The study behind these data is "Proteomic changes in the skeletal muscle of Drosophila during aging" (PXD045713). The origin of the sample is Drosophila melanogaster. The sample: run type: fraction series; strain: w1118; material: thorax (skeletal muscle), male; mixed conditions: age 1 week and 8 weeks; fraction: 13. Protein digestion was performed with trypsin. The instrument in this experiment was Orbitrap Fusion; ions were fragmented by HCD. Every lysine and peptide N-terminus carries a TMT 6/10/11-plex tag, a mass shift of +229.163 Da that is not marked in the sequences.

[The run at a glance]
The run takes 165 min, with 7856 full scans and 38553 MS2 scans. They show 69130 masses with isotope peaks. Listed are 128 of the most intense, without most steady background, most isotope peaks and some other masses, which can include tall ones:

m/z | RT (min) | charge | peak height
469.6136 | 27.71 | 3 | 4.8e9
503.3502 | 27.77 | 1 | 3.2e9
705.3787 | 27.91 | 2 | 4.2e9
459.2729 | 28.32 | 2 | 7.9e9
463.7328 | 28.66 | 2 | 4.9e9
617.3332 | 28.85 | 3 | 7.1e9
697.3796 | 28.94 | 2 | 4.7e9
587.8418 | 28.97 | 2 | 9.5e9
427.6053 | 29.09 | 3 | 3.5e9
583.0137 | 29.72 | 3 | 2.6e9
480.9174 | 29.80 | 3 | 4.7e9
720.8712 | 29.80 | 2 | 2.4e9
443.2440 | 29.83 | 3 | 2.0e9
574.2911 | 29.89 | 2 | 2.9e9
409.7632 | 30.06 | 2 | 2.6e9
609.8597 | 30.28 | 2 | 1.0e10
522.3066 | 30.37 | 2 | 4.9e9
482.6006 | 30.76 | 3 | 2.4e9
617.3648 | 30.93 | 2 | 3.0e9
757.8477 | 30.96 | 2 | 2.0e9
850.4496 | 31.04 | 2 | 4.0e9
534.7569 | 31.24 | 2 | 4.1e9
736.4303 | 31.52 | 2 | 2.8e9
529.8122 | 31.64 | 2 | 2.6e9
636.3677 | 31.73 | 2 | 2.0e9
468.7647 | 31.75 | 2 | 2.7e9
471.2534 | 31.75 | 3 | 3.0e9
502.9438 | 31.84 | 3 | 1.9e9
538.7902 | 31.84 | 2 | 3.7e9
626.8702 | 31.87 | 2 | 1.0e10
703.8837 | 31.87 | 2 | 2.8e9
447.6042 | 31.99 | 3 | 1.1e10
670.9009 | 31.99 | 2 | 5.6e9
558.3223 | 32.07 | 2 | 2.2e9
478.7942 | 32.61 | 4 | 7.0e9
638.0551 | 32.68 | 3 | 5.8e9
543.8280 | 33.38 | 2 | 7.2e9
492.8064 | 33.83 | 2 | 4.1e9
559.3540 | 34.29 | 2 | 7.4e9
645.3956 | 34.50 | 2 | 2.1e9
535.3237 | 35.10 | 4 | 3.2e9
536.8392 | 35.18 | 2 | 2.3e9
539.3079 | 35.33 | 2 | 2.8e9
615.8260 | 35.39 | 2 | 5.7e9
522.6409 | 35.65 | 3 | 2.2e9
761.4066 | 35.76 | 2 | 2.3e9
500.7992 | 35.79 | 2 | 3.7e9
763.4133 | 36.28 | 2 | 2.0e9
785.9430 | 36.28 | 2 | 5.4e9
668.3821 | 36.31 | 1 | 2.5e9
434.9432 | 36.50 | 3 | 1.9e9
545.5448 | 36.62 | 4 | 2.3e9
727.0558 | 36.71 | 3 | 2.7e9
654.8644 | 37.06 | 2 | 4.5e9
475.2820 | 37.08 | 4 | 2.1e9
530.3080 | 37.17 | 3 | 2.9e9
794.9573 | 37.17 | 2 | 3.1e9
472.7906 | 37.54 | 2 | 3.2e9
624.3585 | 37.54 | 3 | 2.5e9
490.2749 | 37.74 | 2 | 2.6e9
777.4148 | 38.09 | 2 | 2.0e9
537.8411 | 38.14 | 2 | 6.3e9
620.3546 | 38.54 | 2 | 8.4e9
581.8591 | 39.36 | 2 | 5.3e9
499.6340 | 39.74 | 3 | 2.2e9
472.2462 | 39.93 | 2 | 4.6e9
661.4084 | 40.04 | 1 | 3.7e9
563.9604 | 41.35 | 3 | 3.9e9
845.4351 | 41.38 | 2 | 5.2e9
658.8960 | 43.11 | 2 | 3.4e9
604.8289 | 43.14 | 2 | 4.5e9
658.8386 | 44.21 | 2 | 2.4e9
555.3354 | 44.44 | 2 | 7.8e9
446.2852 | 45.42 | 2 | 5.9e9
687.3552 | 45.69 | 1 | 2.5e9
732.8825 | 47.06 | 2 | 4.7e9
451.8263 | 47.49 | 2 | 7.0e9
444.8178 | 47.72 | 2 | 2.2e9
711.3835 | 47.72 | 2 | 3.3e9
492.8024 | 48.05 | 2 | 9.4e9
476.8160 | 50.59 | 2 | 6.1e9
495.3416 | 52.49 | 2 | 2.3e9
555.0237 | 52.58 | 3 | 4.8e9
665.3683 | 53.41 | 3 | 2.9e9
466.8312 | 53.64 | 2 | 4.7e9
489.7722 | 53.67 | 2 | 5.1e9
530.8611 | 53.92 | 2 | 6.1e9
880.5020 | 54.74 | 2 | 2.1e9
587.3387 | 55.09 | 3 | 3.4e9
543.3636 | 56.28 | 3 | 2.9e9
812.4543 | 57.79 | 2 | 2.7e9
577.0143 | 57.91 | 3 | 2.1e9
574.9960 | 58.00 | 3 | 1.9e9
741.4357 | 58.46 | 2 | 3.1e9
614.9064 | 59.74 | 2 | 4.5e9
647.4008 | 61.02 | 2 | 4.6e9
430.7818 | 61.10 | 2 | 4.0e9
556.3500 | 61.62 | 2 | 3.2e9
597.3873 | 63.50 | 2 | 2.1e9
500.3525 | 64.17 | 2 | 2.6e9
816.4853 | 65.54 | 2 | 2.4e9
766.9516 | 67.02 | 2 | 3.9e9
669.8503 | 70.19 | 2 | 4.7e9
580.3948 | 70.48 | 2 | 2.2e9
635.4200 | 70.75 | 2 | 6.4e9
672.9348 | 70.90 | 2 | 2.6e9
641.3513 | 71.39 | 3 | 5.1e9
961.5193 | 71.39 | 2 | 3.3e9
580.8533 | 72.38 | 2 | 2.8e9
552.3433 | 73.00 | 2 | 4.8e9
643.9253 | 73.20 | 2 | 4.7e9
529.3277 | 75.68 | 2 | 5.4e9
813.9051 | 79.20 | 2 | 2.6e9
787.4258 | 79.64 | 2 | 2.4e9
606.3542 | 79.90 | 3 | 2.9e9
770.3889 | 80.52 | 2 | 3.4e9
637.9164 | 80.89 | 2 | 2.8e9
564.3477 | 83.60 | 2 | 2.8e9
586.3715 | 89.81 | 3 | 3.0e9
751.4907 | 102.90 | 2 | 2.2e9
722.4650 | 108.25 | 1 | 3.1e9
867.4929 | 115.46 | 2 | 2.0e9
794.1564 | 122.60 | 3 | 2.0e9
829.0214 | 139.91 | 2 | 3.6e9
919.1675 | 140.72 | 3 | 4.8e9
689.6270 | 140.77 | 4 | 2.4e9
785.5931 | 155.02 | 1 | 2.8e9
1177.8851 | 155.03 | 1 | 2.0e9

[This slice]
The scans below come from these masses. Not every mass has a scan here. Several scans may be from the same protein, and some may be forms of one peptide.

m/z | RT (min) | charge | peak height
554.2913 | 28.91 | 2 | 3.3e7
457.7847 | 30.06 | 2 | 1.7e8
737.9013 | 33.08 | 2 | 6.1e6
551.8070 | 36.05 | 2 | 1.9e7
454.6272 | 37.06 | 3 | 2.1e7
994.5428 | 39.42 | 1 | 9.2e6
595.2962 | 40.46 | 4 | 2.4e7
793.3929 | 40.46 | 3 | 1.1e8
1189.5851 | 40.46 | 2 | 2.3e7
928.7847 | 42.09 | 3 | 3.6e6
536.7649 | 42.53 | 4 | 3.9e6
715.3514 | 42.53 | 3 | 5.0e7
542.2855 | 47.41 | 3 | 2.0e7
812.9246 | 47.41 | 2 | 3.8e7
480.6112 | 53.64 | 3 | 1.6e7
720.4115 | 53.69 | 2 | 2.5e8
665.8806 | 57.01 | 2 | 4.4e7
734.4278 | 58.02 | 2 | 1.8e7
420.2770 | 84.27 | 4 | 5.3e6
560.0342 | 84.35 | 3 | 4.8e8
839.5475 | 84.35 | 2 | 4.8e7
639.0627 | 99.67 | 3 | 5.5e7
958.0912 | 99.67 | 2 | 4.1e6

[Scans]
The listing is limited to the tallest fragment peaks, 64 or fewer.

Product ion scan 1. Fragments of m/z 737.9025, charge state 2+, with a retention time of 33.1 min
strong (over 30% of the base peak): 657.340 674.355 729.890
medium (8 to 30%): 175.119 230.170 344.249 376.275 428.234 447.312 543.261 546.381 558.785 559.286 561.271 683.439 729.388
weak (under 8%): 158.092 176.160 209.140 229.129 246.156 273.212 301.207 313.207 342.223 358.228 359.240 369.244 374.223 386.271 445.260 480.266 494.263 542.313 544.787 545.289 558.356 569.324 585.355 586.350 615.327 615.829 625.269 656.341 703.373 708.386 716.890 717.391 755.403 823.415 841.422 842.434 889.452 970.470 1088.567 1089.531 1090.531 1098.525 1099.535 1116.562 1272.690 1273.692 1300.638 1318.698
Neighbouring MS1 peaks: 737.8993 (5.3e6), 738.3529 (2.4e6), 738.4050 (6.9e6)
Assigned peaks:
mz,ion
158.09,y1-17
175.12,y1
229.13,y2-17
230.17,cleaved tag
246.16,y2
359.24,y3
386.27,b1
494.26,b6^2+
558.36,a3
558.79,b7^2+
559.29,b7^2+ isotope
569.32,b3-17
586.35,b3
615.33,b8^2+
615.83,b8^2+ isotope
703.37,y6
729.39,parent-17^2+
729.89,parent-17^2+ isotope
755.40,b4-17
842.43,b5-17
889.45,y7
1088.57,a7
1089.53,y9
1099.54,b7-17
1116.56,b7
Putative peptide: RAEWSQELAR
Probability correct: 99%

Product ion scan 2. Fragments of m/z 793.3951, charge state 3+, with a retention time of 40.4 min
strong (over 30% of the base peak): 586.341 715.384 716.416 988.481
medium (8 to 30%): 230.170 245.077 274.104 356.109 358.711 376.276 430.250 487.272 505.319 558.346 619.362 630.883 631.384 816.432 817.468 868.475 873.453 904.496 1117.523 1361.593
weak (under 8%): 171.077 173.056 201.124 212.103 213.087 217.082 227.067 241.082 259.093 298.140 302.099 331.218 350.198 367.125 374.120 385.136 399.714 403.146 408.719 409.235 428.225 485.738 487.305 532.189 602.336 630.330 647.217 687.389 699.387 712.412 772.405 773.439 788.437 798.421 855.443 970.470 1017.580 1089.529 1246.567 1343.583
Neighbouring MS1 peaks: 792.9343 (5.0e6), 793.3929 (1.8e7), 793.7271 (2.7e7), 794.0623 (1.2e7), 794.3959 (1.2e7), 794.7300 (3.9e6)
Assigned peaks:
mz,ion
173.06,int. GD
201.12,int. LS
212.10,int. PN
217.08,int. DE-28
227.07,int. DE-18
230.17,cleaved tag
241.08,int. EE-18
245.08,int. DE
259.09,int. EE
274.10,int. TGD
302.10,int. GDE
331.22,a1
350.20,y4-17^2+
356.11,int. DEE-18
358.71,y4^2+
374.12,int. DEE
376.28,y1
403.15,int. ETGD
409.24,y5^2+
430.25,b2
487.27,b3
487.31,y2-18
505.32,y2
558.35,a4
586.34,b4
602.34,y3-17
619.36,y3
687.39,a5
699.39,y4-17
715.38,b5
716.42,y4
788.44,a6
798.42,b6-18
816.43,b6
817.47,y5
855.44,b7-18
873.45,b7
904.50,y6
970.47,b8-18
988.48,b8
1017.58,y7
1089.53,a9
1117.52,b9
1246.57,b10
1343.58,b11-18
1361.59,b11
Putative peptide: EAGVETGDEEDLSTPNEK
Probability correct: 99%

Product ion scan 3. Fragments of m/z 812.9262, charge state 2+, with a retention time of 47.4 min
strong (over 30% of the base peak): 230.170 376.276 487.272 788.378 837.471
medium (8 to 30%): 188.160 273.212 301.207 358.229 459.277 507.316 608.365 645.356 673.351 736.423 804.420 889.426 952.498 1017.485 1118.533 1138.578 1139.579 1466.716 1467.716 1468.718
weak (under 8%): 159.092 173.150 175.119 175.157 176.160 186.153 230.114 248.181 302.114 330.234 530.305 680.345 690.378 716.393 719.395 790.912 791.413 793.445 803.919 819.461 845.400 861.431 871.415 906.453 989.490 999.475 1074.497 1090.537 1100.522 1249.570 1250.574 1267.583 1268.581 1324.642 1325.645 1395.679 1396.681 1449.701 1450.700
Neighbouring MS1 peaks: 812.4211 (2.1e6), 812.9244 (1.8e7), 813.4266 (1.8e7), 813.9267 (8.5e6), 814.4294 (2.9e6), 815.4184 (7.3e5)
Assigned peaks:
mz,ion
159.09,immonium W
230.11,int. TQ
230.17,cleaved tag
273.21,a1
301.21,b1
302.11,int. WD
330.23,a2
358.23,b2
376.28,y1
459.28,a3
487.27,b3
507.32,y2
608.37,y3
645.36,a4
673.35,b4
719.40,y4-17
736.42,y4
788.38,b5
803.92,parent-18^2+
819.46,y5-18
837.47,y5
861.43,a6
871.42,b6-18
889.43,b6
952.50,y6
989.49,a7
999.48,b7-18
1017.49,b7
1090.54,a8
1100.52,b8-18
1118.53,b8
1138.58,y7
1139.58,y7 isotope
1249.57,b9
1250.57,b9 isotope
1324.64,y9
1325.65,y9 isotope
Putative peptide: AGEWDTQTMK
Probability correct: 99%

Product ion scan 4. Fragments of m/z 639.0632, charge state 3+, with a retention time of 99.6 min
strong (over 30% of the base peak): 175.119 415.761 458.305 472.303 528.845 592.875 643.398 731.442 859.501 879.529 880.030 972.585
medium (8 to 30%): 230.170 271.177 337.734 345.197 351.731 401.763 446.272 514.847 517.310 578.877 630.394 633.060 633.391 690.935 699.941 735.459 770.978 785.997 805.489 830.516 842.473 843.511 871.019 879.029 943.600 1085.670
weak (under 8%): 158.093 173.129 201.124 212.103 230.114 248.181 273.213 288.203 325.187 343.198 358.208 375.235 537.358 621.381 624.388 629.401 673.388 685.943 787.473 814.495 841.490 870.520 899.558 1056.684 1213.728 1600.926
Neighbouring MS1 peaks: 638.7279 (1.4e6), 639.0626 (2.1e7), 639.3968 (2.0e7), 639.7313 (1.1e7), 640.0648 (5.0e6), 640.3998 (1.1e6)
Assigned peaks:
mz,ion
158.09,y1-17
173.13,int. SI-28
175.12,y1
201.12,int. SI
212.10,int. QT-18
230.11,int. QT
230.17,cleaved tag
271.18,y2-17
288.20,y2
325.19,int. IQT-18
343.20,int. IQT
345.20,b1
351.73,b2^2+
358.21,y3-17
375.24,y3
415.76,b3^2+
446.27,y4
472.30,b4^2+
517.31,y5
528.85,b5^2+
592.88,b6^2+
630.39,y6
633.06,parent-18^3+
633.39,parent-17^3+
643.40,b7^2+
690.94,b8-18^2+
699.94,b8^2+
731.44,y7
735.46,b9^2+
770.98,b10^2+
786.00,y12^2+
805.49,b11-18^2+
814.50,b11^2+
830.52,b3
841.49,y8-18
842.47,y8-17
859.50,y8
943.60,b4
972.59,y9
1056.68,b5
1085.67,y10
1213.73,y11
Putative peptide: DKQLIQTLAASIR
Probability correct: 99%

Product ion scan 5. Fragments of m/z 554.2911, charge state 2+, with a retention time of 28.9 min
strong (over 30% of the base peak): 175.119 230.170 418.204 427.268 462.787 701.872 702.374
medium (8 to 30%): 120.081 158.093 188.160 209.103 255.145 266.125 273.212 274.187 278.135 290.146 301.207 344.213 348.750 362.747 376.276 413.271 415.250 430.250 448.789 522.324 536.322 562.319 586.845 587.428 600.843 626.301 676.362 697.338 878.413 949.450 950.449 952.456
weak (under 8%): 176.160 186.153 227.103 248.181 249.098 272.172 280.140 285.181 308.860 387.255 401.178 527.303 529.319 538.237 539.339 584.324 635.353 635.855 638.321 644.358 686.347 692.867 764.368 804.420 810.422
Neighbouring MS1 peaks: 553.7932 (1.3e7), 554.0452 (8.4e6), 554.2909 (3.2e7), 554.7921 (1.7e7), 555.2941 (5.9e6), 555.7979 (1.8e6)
Assigned peaks:
mz,ion
120.08,immonium F
158.09,y1-17
175.12,y1
230.17,cleaved tag
344.21,b1
387.26,a2
415.25,b2
562.32,b3
676.36,b4
764.37,y6
804.42,b5
Putative peptide: NAFNQER
Probability correct: 95%

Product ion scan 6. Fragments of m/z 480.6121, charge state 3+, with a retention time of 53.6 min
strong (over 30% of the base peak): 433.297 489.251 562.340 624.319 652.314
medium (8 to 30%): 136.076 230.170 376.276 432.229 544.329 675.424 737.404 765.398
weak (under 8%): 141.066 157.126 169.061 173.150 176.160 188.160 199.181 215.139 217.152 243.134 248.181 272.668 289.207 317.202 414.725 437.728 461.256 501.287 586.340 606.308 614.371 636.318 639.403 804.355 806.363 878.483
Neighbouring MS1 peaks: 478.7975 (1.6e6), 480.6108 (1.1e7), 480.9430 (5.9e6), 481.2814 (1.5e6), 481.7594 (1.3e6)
Assigned peaks:
mz,ion
136.08,immonium Y
215.14,int. LE-28
217.15,y2^2+
230.17,cleaved tag
243.13,int. LE
272.67,y3-18^2+
289.21,a1
317.20,b1
376.28,y1
432.23,b2
433.30,y2
461.26,a3
489.25,b3
544.33,y3-18
562.34,y3
624.32,a4
652.31,b4
675.42,y4
737.40,a5
765.40,b5
878.48,b6
Putative peptide: SDGYILEGK
Probability correct: 99%

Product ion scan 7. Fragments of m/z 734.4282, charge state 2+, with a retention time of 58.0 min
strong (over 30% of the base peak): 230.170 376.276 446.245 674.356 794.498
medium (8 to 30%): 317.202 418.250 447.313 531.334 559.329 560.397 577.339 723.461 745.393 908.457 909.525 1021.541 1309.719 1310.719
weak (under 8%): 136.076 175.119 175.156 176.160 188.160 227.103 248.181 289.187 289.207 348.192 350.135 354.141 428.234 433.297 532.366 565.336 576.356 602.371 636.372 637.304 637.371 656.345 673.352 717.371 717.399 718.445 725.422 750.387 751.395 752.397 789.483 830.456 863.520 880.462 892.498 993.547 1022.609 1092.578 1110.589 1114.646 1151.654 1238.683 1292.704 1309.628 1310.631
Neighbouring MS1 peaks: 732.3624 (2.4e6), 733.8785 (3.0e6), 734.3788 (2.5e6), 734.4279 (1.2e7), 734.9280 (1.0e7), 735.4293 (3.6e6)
Assigned peaks:
mz,ion
136.08,immonium Y
230.17,cleaved tag
289.21,a1
317.20,b1
348.19,int. AYL
350.14,int. DAY
376.28,y1
418.25,a2
428.23,b2-18
446.25,b2
447.31,y2
531.33,a3
559.33,b3
560.40,y3
656.35,b4-18
674.36,b4
717.40,a5
723.46,y4
725.42,parent-18^2+
745.39,b5
794.50,y5
880.46,a6
892.50,y6-17
908.46,b6
909.53,y6
993.55,a7
1021.54,b7
1022.61,y7
1092.58,b8
1151.65,y8
Putative peptide: SELDAYLAK
Probability correct: 99%

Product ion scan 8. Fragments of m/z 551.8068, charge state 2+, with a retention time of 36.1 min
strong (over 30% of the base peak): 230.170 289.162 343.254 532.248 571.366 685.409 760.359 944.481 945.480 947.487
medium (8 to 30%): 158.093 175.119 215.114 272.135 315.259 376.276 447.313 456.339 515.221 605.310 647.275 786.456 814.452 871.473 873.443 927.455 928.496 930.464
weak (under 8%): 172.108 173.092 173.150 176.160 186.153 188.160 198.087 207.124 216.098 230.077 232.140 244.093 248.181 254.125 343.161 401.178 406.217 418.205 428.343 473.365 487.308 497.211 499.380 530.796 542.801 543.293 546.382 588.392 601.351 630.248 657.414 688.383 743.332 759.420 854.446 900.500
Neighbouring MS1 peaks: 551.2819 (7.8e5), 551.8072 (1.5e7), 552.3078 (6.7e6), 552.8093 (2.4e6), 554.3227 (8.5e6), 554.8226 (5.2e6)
Assigned peaks:
mz,ion
158.09,y1-17
175.12,y1
215.11,y2-17
216.10,int. NE-28
230.08,int. DN
230.17,cleaved tag
232.14,y2
244.09,int. NE
272.14,y3-17
289.16,y3
315.26,a1
343.16,int. LDN
343.25,b1
401.18,y4-17
418.21,y4
428.34,a2
456.34,b2
515.22,y5-17
532.25,y5
542.80,parent-18^2+
543.29,parent-17^2+
571.37,b3
630.25,y6-17
647.28,y6
657.41,a4
685.41,b4
743.33,y7-17
760.36,y7
786.46,a5
814.45,b5
854.45,b6-17
871.47,b6
900.50,a7
928.50,b7
Putative peptide: LLDNEGGR
Probability correct: 99%

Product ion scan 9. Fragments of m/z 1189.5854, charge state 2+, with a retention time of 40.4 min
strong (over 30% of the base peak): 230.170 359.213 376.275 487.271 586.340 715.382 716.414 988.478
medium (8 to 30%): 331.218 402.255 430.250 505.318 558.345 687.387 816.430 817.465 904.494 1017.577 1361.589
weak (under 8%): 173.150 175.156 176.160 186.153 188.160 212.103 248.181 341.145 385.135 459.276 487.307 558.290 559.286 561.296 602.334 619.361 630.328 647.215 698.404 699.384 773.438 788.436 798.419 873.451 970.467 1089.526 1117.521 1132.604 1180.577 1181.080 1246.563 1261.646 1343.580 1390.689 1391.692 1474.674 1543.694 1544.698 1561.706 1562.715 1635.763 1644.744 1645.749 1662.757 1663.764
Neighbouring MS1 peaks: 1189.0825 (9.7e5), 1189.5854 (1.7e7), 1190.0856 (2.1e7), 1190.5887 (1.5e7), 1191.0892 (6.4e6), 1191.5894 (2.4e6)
The same neutral mass as scan 2, at another charge and at about the same time. Recurring here: scan 2's b11, y1, y2, y3, y4, y5, y6 and y7.
Assigned peaks:
mz,ion
212.10,int. PN
230.17,cleaved tag
331.22,a1
341.15,int. PNE
359.21,b1
376.28,y1
402.26,a2
430.25,b2
459.28,a3
487.27,b3
487.31,y2-18
505.32,y2
558.35,a4
586.34,b4
602.33,y3-17
619.36,y3
687.39,a5
698.40,y4-18
699.38,y4-17
715.38,b5
716.41,y4
788.44,a6
798.42,b6-18
816.43,b6
817.47,y5
873.45,b7
904.49,y6
970.47,b8-18
988.48,b8
1017.58,y7
1089.53,a9
1117.52,b9
1132.60,y8
1180.58,parent-18^2+
1181.08,parent-17^2+
1246.56,b10
1261.65,y9
1343.58,b11-18
1361.59,b11
1390.69,y10
1391.69,y10 isotope
1474.67,b12
1543.69,b13-18
1544.70,b13-18 isotope
1561.71,b13
1562.72,b13 isotope
1644.74,b14-18
1645.75,b14-18 isotope
1662.76,b14
1663.76,b14 isotope
Putative peptide: EAGVETGDEEDLSTPNEK
Probability correct: 99%

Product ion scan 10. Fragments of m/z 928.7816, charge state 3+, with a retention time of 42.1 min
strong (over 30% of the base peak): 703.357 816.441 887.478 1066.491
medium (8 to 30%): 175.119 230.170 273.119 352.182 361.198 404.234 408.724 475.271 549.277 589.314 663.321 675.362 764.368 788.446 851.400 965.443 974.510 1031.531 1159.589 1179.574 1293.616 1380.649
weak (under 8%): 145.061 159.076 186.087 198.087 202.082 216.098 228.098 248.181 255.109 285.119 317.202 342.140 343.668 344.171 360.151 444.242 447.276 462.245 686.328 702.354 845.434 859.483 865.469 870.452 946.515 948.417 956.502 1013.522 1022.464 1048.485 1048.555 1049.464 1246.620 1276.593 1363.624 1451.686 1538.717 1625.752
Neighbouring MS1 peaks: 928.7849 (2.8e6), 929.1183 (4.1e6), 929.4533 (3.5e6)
Assigned peaks:
mz,ion
145.06,int. SG
159.08,int. SA
175.12,y1
186.09,int. AN
198.09,int. QS-18
202.08,int. SN
216.10,int. QS
230.17,cleaved tag
255.11,int. SAN-18
273.12,int. SAN
317.20,b1
344.17,y2-17
360.15,int. SGQS
361.20,y2
404.23,b2
447.28,a3
462.25,y3
475.27,b3
549.28,y4
589.31,b4
663.32,y5
675.36,a5
686.33,b5-17
703.36,b5
764.37,y6
788.45,a6
816.44,b6
851.40,y7
859.48,a7
870.45,b7-17
887.48,b7
946.52,a8
948.42,y8-17
956.50,b8-18
965.44,y8
974.51,b8
1013.52,b9-18
1031.53,b9
1048.49,y9-18
1049.46,y9-17
1066.49,y9
1159.59,b10
1179.57,y10
1246.62,b11
1276.59,y11-17
1293.62,y11
1363.62,y12-17
1380.65,y12
1451.69,y13
1538.72,y14
1625.75,y15
Putative peptide: SSANNLASGQSSASNLTNSTNSTWR
Probability correct: 99%

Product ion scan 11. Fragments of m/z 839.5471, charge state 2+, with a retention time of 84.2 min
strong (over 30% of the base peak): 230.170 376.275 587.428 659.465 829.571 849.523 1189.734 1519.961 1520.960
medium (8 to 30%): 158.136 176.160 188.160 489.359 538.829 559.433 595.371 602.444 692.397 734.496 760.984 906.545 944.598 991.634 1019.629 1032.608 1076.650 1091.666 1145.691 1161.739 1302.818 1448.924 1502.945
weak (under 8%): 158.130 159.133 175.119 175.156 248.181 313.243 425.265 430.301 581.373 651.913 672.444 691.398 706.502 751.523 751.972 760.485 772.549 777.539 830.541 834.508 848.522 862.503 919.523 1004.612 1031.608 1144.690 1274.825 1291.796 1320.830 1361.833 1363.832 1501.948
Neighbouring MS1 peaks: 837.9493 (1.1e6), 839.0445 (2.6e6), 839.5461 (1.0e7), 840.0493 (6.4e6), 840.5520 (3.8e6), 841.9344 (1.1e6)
Assigned peaks:
mz,ion
230.17,cleaved tag
376.28,y1
489.36,y2
538.83,b6^2+
559.43,a1
587.43,b1
595.37,b7^2+
602.44,y3
651.91,b8^2+
659.47,y4
706.50,a2
734.50,b2
772.55,y5
829.57,y6
830.54,parent-18^2+
849.52,b3
906.55,b4
944.60,y7
991.63,a5
1019.63,b5
1076.65,b6
1091.67,y8
1161.74,a7
1189.73,b7
1274.83,a8
1302.82,b8
Putative peptide: KFDGIGLIK
Probability correct: 99%

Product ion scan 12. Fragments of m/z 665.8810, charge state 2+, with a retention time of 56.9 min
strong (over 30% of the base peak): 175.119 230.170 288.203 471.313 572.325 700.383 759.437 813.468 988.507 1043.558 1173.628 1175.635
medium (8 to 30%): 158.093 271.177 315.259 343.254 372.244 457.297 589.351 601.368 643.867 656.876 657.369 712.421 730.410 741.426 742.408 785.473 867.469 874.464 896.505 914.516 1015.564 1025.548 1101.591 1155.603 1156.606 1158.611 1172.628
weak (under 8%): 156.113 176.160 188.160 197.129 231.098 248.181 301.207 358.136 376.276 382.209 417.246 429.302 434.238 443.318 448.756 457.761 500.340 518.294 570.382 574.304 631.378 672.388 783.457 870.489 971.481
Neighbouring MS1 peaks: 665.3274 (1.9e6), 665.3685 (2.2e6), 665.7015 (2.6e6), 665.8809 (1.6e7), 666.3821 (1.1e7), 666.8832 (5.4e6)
Assigned peaks:
mz,ion
158.09,y1-17
175.12,y1
230.17,cleaved tag
231.10,int. TE
271.18,y2-17
288.20,y2
315.26,a1
343.25,b1
358.14,int. NDQ
417.25,y3
429.30,a2
457.30,b2
518.29,y4
572.33,b3
631.38,y5
656.88,parent-18^2+
657.37,parent-17^2+
672.39,a4
700.38,b4
741.43,y6-18
742.41,y6-17
759.44,y6
785.47,a5
813.47,b5
874.46,y7
896.51,b6-18
914.52,b6
971.48,y8-17
988.51,y8
1015.56,a7
1025.55,b7-18
1043.56,b7
Putative peptide: LNDQLTELR
Probability correct: 99%
Likely also present: AAVPSGASTGVHEALELR, 3+, precursor 665.37. Ions: b2 372.24, b3 471.31, y5 601.37, b6 712.42, y6 730.41, b7 783.46, y7 867.47, b8 870.49

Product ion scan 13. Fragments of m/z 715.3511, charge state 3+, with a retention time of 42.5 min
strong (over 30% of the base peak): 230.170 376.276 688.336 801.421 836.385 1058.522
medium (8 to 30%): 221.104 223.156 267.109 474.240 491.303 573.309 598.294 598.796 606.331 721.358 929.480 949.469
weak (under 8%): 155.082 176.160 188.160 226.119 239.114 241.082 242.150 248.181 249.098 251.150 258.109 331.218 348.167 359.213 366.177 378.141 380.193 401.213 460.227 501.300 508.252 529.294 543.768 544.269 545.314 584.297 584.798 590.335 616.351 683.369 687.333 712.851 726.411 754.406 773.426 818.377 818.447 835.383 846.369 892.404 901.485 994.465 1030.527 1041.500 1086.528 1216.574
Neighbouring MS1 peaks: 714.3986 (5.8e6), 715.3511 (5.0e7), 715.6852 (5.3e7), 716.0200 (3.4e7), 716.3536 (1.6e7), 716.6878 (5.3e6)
Assigned peaks:
mz,ion
223.16,int. HI-28
230.17,cleaved tag
239.11,int. EH-28
242.15,int. LQ
249.10,int. EH-18
251.15,int. HI
258.11,int. QE
267.11,int. EH
331.22,a1
359.21,b1
366.18,int. HID
376.28,y1
380.19,int. EHI
474.24,b2
491.30,y2
508.25,int. LQEH
543.77,y7^2+
544.27,y7^2+ isotope
545.31,a3
573.31,b3
598.29,b8^2+
598.80,b8^2+ isotope
606.33,y3
688.34,b4
721.36,y4
773.43,a5
801.42,b5
818.38,y5-18
836.39,y5
901.49,a6
929.48,b6
949.47,y6
1030.53,a7
1041.50,b7-17
1058.52,b7
1086.53,y7
Putative peptide: EDVDLQEHIDDDDK
Probability correct: 99%

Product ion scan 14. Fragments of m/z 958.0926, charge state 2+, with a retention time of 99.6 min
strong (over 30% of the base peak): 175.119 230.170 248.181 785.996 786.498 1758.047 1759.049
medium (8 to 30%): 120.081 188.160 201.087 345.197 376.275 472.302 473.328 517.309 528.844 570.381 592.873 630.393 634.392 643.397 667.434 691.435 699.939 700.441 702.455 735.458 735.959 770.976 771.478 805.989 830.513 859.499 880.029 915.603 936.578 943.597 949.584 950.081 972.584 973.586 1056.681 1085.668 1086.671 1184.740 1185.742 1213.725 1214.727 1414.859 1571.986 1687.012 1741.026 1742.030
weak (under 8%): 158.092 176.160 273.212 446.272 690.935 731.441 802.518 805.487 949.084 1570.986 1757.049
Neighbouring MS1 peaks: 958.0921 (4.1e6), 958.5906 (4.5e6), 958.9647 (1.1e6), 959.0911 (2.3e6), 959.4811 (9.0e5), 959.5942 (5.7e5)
Same neutral mass as scan 4, at another charge and at about the same time. Shared peaks include scan 4's y5, y6, y7, y8, y9, y10, y11 and y12^2+.
Assigned peaks:
mz,ion
158.09,y1-17
175.12,y1
230.17,cleaved tag
345.20,b1
446.27,y4
517.31,y5
592.87,b6^2+
630.39,y6
634.39,b7-18^2+
643.40,b7^2+
690.94,b8-18^2+
691.44,b8-18^2+ isotope
699.94,b8^2+
700.44,b8^2+ isotope
702.46,b2
731.44,y7
735.46,b9^2+
735.96,b9^2+ isotope
770.98,b10^2+
771.48,b10^2+ isotope
786.00,y12^2+
786.50,y12^2+ isotope
802.52,a3
805.49,b11-18^2+
805.99,b11-18^2+ isotope
830.51,b3
859.50,y8
915.60,a4
943.60,b4
949.08,parent-18^2+
949.58,parent-17^2+
950.08,parent-17^2+ isotope
972.58,y9
973.59,y9 isotope
1056.68,b5
1085.67,y10
1086.67,y10 isotope
1184.74,b6
1185.74,b6 isotope
1213.73,y11
1214.73,y11 isotope
1570.99,y12
1571.99,y12 isotope
Putative peptide: DKQLIQTLAASIR
Probability correct: 99%

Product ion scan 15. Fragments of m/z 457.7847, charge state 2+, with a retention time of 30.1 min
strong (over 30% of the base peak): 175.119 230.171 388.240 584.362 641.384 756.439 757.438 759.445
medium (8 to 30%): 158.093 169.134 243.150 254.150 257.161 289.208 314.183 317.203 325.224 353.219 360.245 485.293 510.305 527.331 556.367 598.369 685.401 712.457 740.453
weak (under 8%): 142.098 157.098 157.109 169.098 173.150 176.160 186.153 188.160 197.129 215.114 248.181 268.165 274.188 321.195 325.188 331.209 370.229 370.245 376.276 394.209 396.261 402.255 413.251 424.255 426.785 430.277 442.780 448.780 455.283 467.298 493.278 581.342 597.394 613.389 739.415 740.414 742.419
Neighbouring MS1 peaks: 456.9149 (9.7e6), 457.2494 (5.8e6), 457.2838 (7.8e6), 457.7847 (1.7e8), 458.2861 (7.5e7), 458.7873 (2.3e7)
Assigned peaks:
mz,ion
157.10,int. VG
157.11,y1-18
158.09,y1-17
169.10,int. AP
169.13,int. PV-28
175.12,y1
197.13,int. PV
230.17,cleaved tag
254.15,int. PVG
257.16,y2-17
268.17,int. APV
274.19,y2
289.21,a1
314.18,y3-17
317.20,b1
325.19,int. APVG
331.21,y3
353.22,int. PVGV
360.25,a2
370.23,b2-18
388.24,b2
413.25,y4-17
430.28,y4
448.78,parent-18^2+
485.29,b3
510.31,y5-17
527.33,y5
556.37,a4
581.34,y6-17
584.36,b4
598.37,y6
613.39,a5
641.38,b5
712.46,a6
740.45,b6
Putative peptide: SAPVGVR
Probability correct: 99%

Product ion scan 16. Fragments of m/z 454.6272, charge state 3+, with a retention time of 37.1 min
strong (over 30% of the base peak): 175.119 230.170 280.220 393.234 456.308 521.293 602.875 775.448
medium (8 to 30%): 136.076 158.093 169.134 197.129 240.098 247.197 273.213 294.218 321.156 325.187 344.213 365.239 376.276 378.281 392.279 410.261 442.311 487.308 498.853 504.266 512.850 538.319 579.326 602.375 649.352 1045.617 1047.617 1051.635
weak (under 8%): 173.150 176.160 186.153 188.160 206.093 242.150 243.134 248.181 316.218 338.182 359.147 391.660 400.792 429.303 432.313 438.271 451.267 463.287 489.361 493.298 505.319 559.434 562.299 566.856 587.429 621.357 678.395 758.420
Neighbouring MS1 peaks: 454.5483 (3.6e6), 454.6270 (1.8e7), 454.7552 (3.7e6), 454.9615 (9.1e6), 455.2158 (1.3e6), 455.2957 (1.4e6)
Assigned peaks:
mz,ion
136.08,immonium Y
158.09,y1-17
175.12,y1
230.17,cleaved tag
294.22,b1^2+
321.16,y2-17
325.19,int. PVQ
338.18,y2
392.28,b3^2+
438.27,int. PVQL
451.27,y3
456.31,b4^2+
512.85,b5^2+
559.43,a1
562.30,y4-17
579.33,y4
587.43,b1
678.40,y5
758.42,y6-17
775.45,y6
Putative peptide: KPVQLYR
Probability correct: 99%

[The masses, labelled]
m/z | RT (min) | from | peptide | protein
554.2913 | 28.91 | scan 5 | NAFNQER | DCTN1-p150
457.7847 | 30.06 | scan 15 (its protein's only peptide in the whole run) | SAPVGVR | GH12831p (Q9I7I3) (rests on one peptide)
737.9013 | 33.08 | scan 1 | RAEWSQELAR | Uncharacterized protein, isoform O (A0A0B4K897)
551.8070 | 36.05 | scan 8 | LLDNEGGR | Rep
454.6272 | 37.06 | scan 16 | KPVQLYR | fln
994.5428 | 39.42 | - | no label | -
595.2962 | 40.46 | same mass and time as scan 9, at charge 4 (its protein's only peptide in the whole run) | EAGVETGDEEDLSTPNEK | AspRS (rests on one peptide)
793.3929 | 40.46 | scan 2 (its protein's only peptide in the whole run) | EAGVETGDEEDLSTPNEK | AspRS (rests on one peptide)
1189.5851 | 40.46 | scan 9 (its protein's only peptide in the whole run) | EAGVETGDEEDLSTPNEK | AspRS (rests on one peptide)
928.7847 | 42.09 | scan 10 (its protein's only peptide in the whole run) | SSANNLASGQSSASNLTNSTNSTWR | gw (rests on one peptide)
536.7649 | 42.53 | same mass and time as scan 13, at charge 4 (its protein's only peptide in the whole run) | EDVDLQEHIDDDDK | tnc (rests on one peptide)
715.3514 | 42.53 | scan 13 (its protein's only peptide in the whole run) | EDVDLQEHIDDDDK | tnc (rests on one peptide)
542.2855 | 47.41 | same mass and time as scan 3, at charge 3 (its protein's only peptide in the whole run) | AGEWDTQTMK | Sph242 (rests on one peptide)
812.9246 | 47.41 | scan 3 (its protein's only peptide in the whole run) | AGEWDTQTMK | Sph242 (rests on one peptide)
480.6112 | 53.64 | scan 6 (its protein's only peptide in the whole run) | SDGYILEGK | RpS8 (rests on one peptide)
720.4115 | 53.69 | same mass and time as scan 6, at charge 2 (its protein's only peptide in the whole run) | SDGYILEGK | RpS8 (rests on one peptide)
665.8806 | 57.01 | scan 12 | LNDQLTELR | DCTN1-p150
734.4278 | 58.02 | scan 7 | SELDAYLAK | GH20802p (Q9W3L4)
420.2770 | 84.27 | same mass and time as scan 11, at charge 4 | KFDGIGLIK | GH20802p (Q9W3L4)
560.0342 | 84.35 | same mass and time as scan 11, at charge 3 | KFDGIGLIK | GH20802p (Q9W3L4)
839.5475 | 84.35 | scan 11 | KFDGIGLIK | GH20802p (Q9W3L4)
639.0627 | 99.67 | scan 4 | DKQLIQTLAASIR | fln
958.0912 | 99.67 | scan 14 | DKQLIQTLAASIR | fln

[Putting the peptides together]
- Scans 4, 14 and 16: 2 peptides of Flightin (fln, P35554). These scans cover residues 77-83 and 152-164 of its 182 residues.
- Scans 5 and 12: 2 peptides of Dynactin subunit 1 (DCTN1-p150, P13496). These scans cover residues 550-558 and 1135-1141 of its 1265 residues.
- Scans 7 and 11: 2 peptides of GH20802p (Dmel\CG2233, Q9W3L4). These scans cover residues 141-149 and 207-215 of its 414 residues.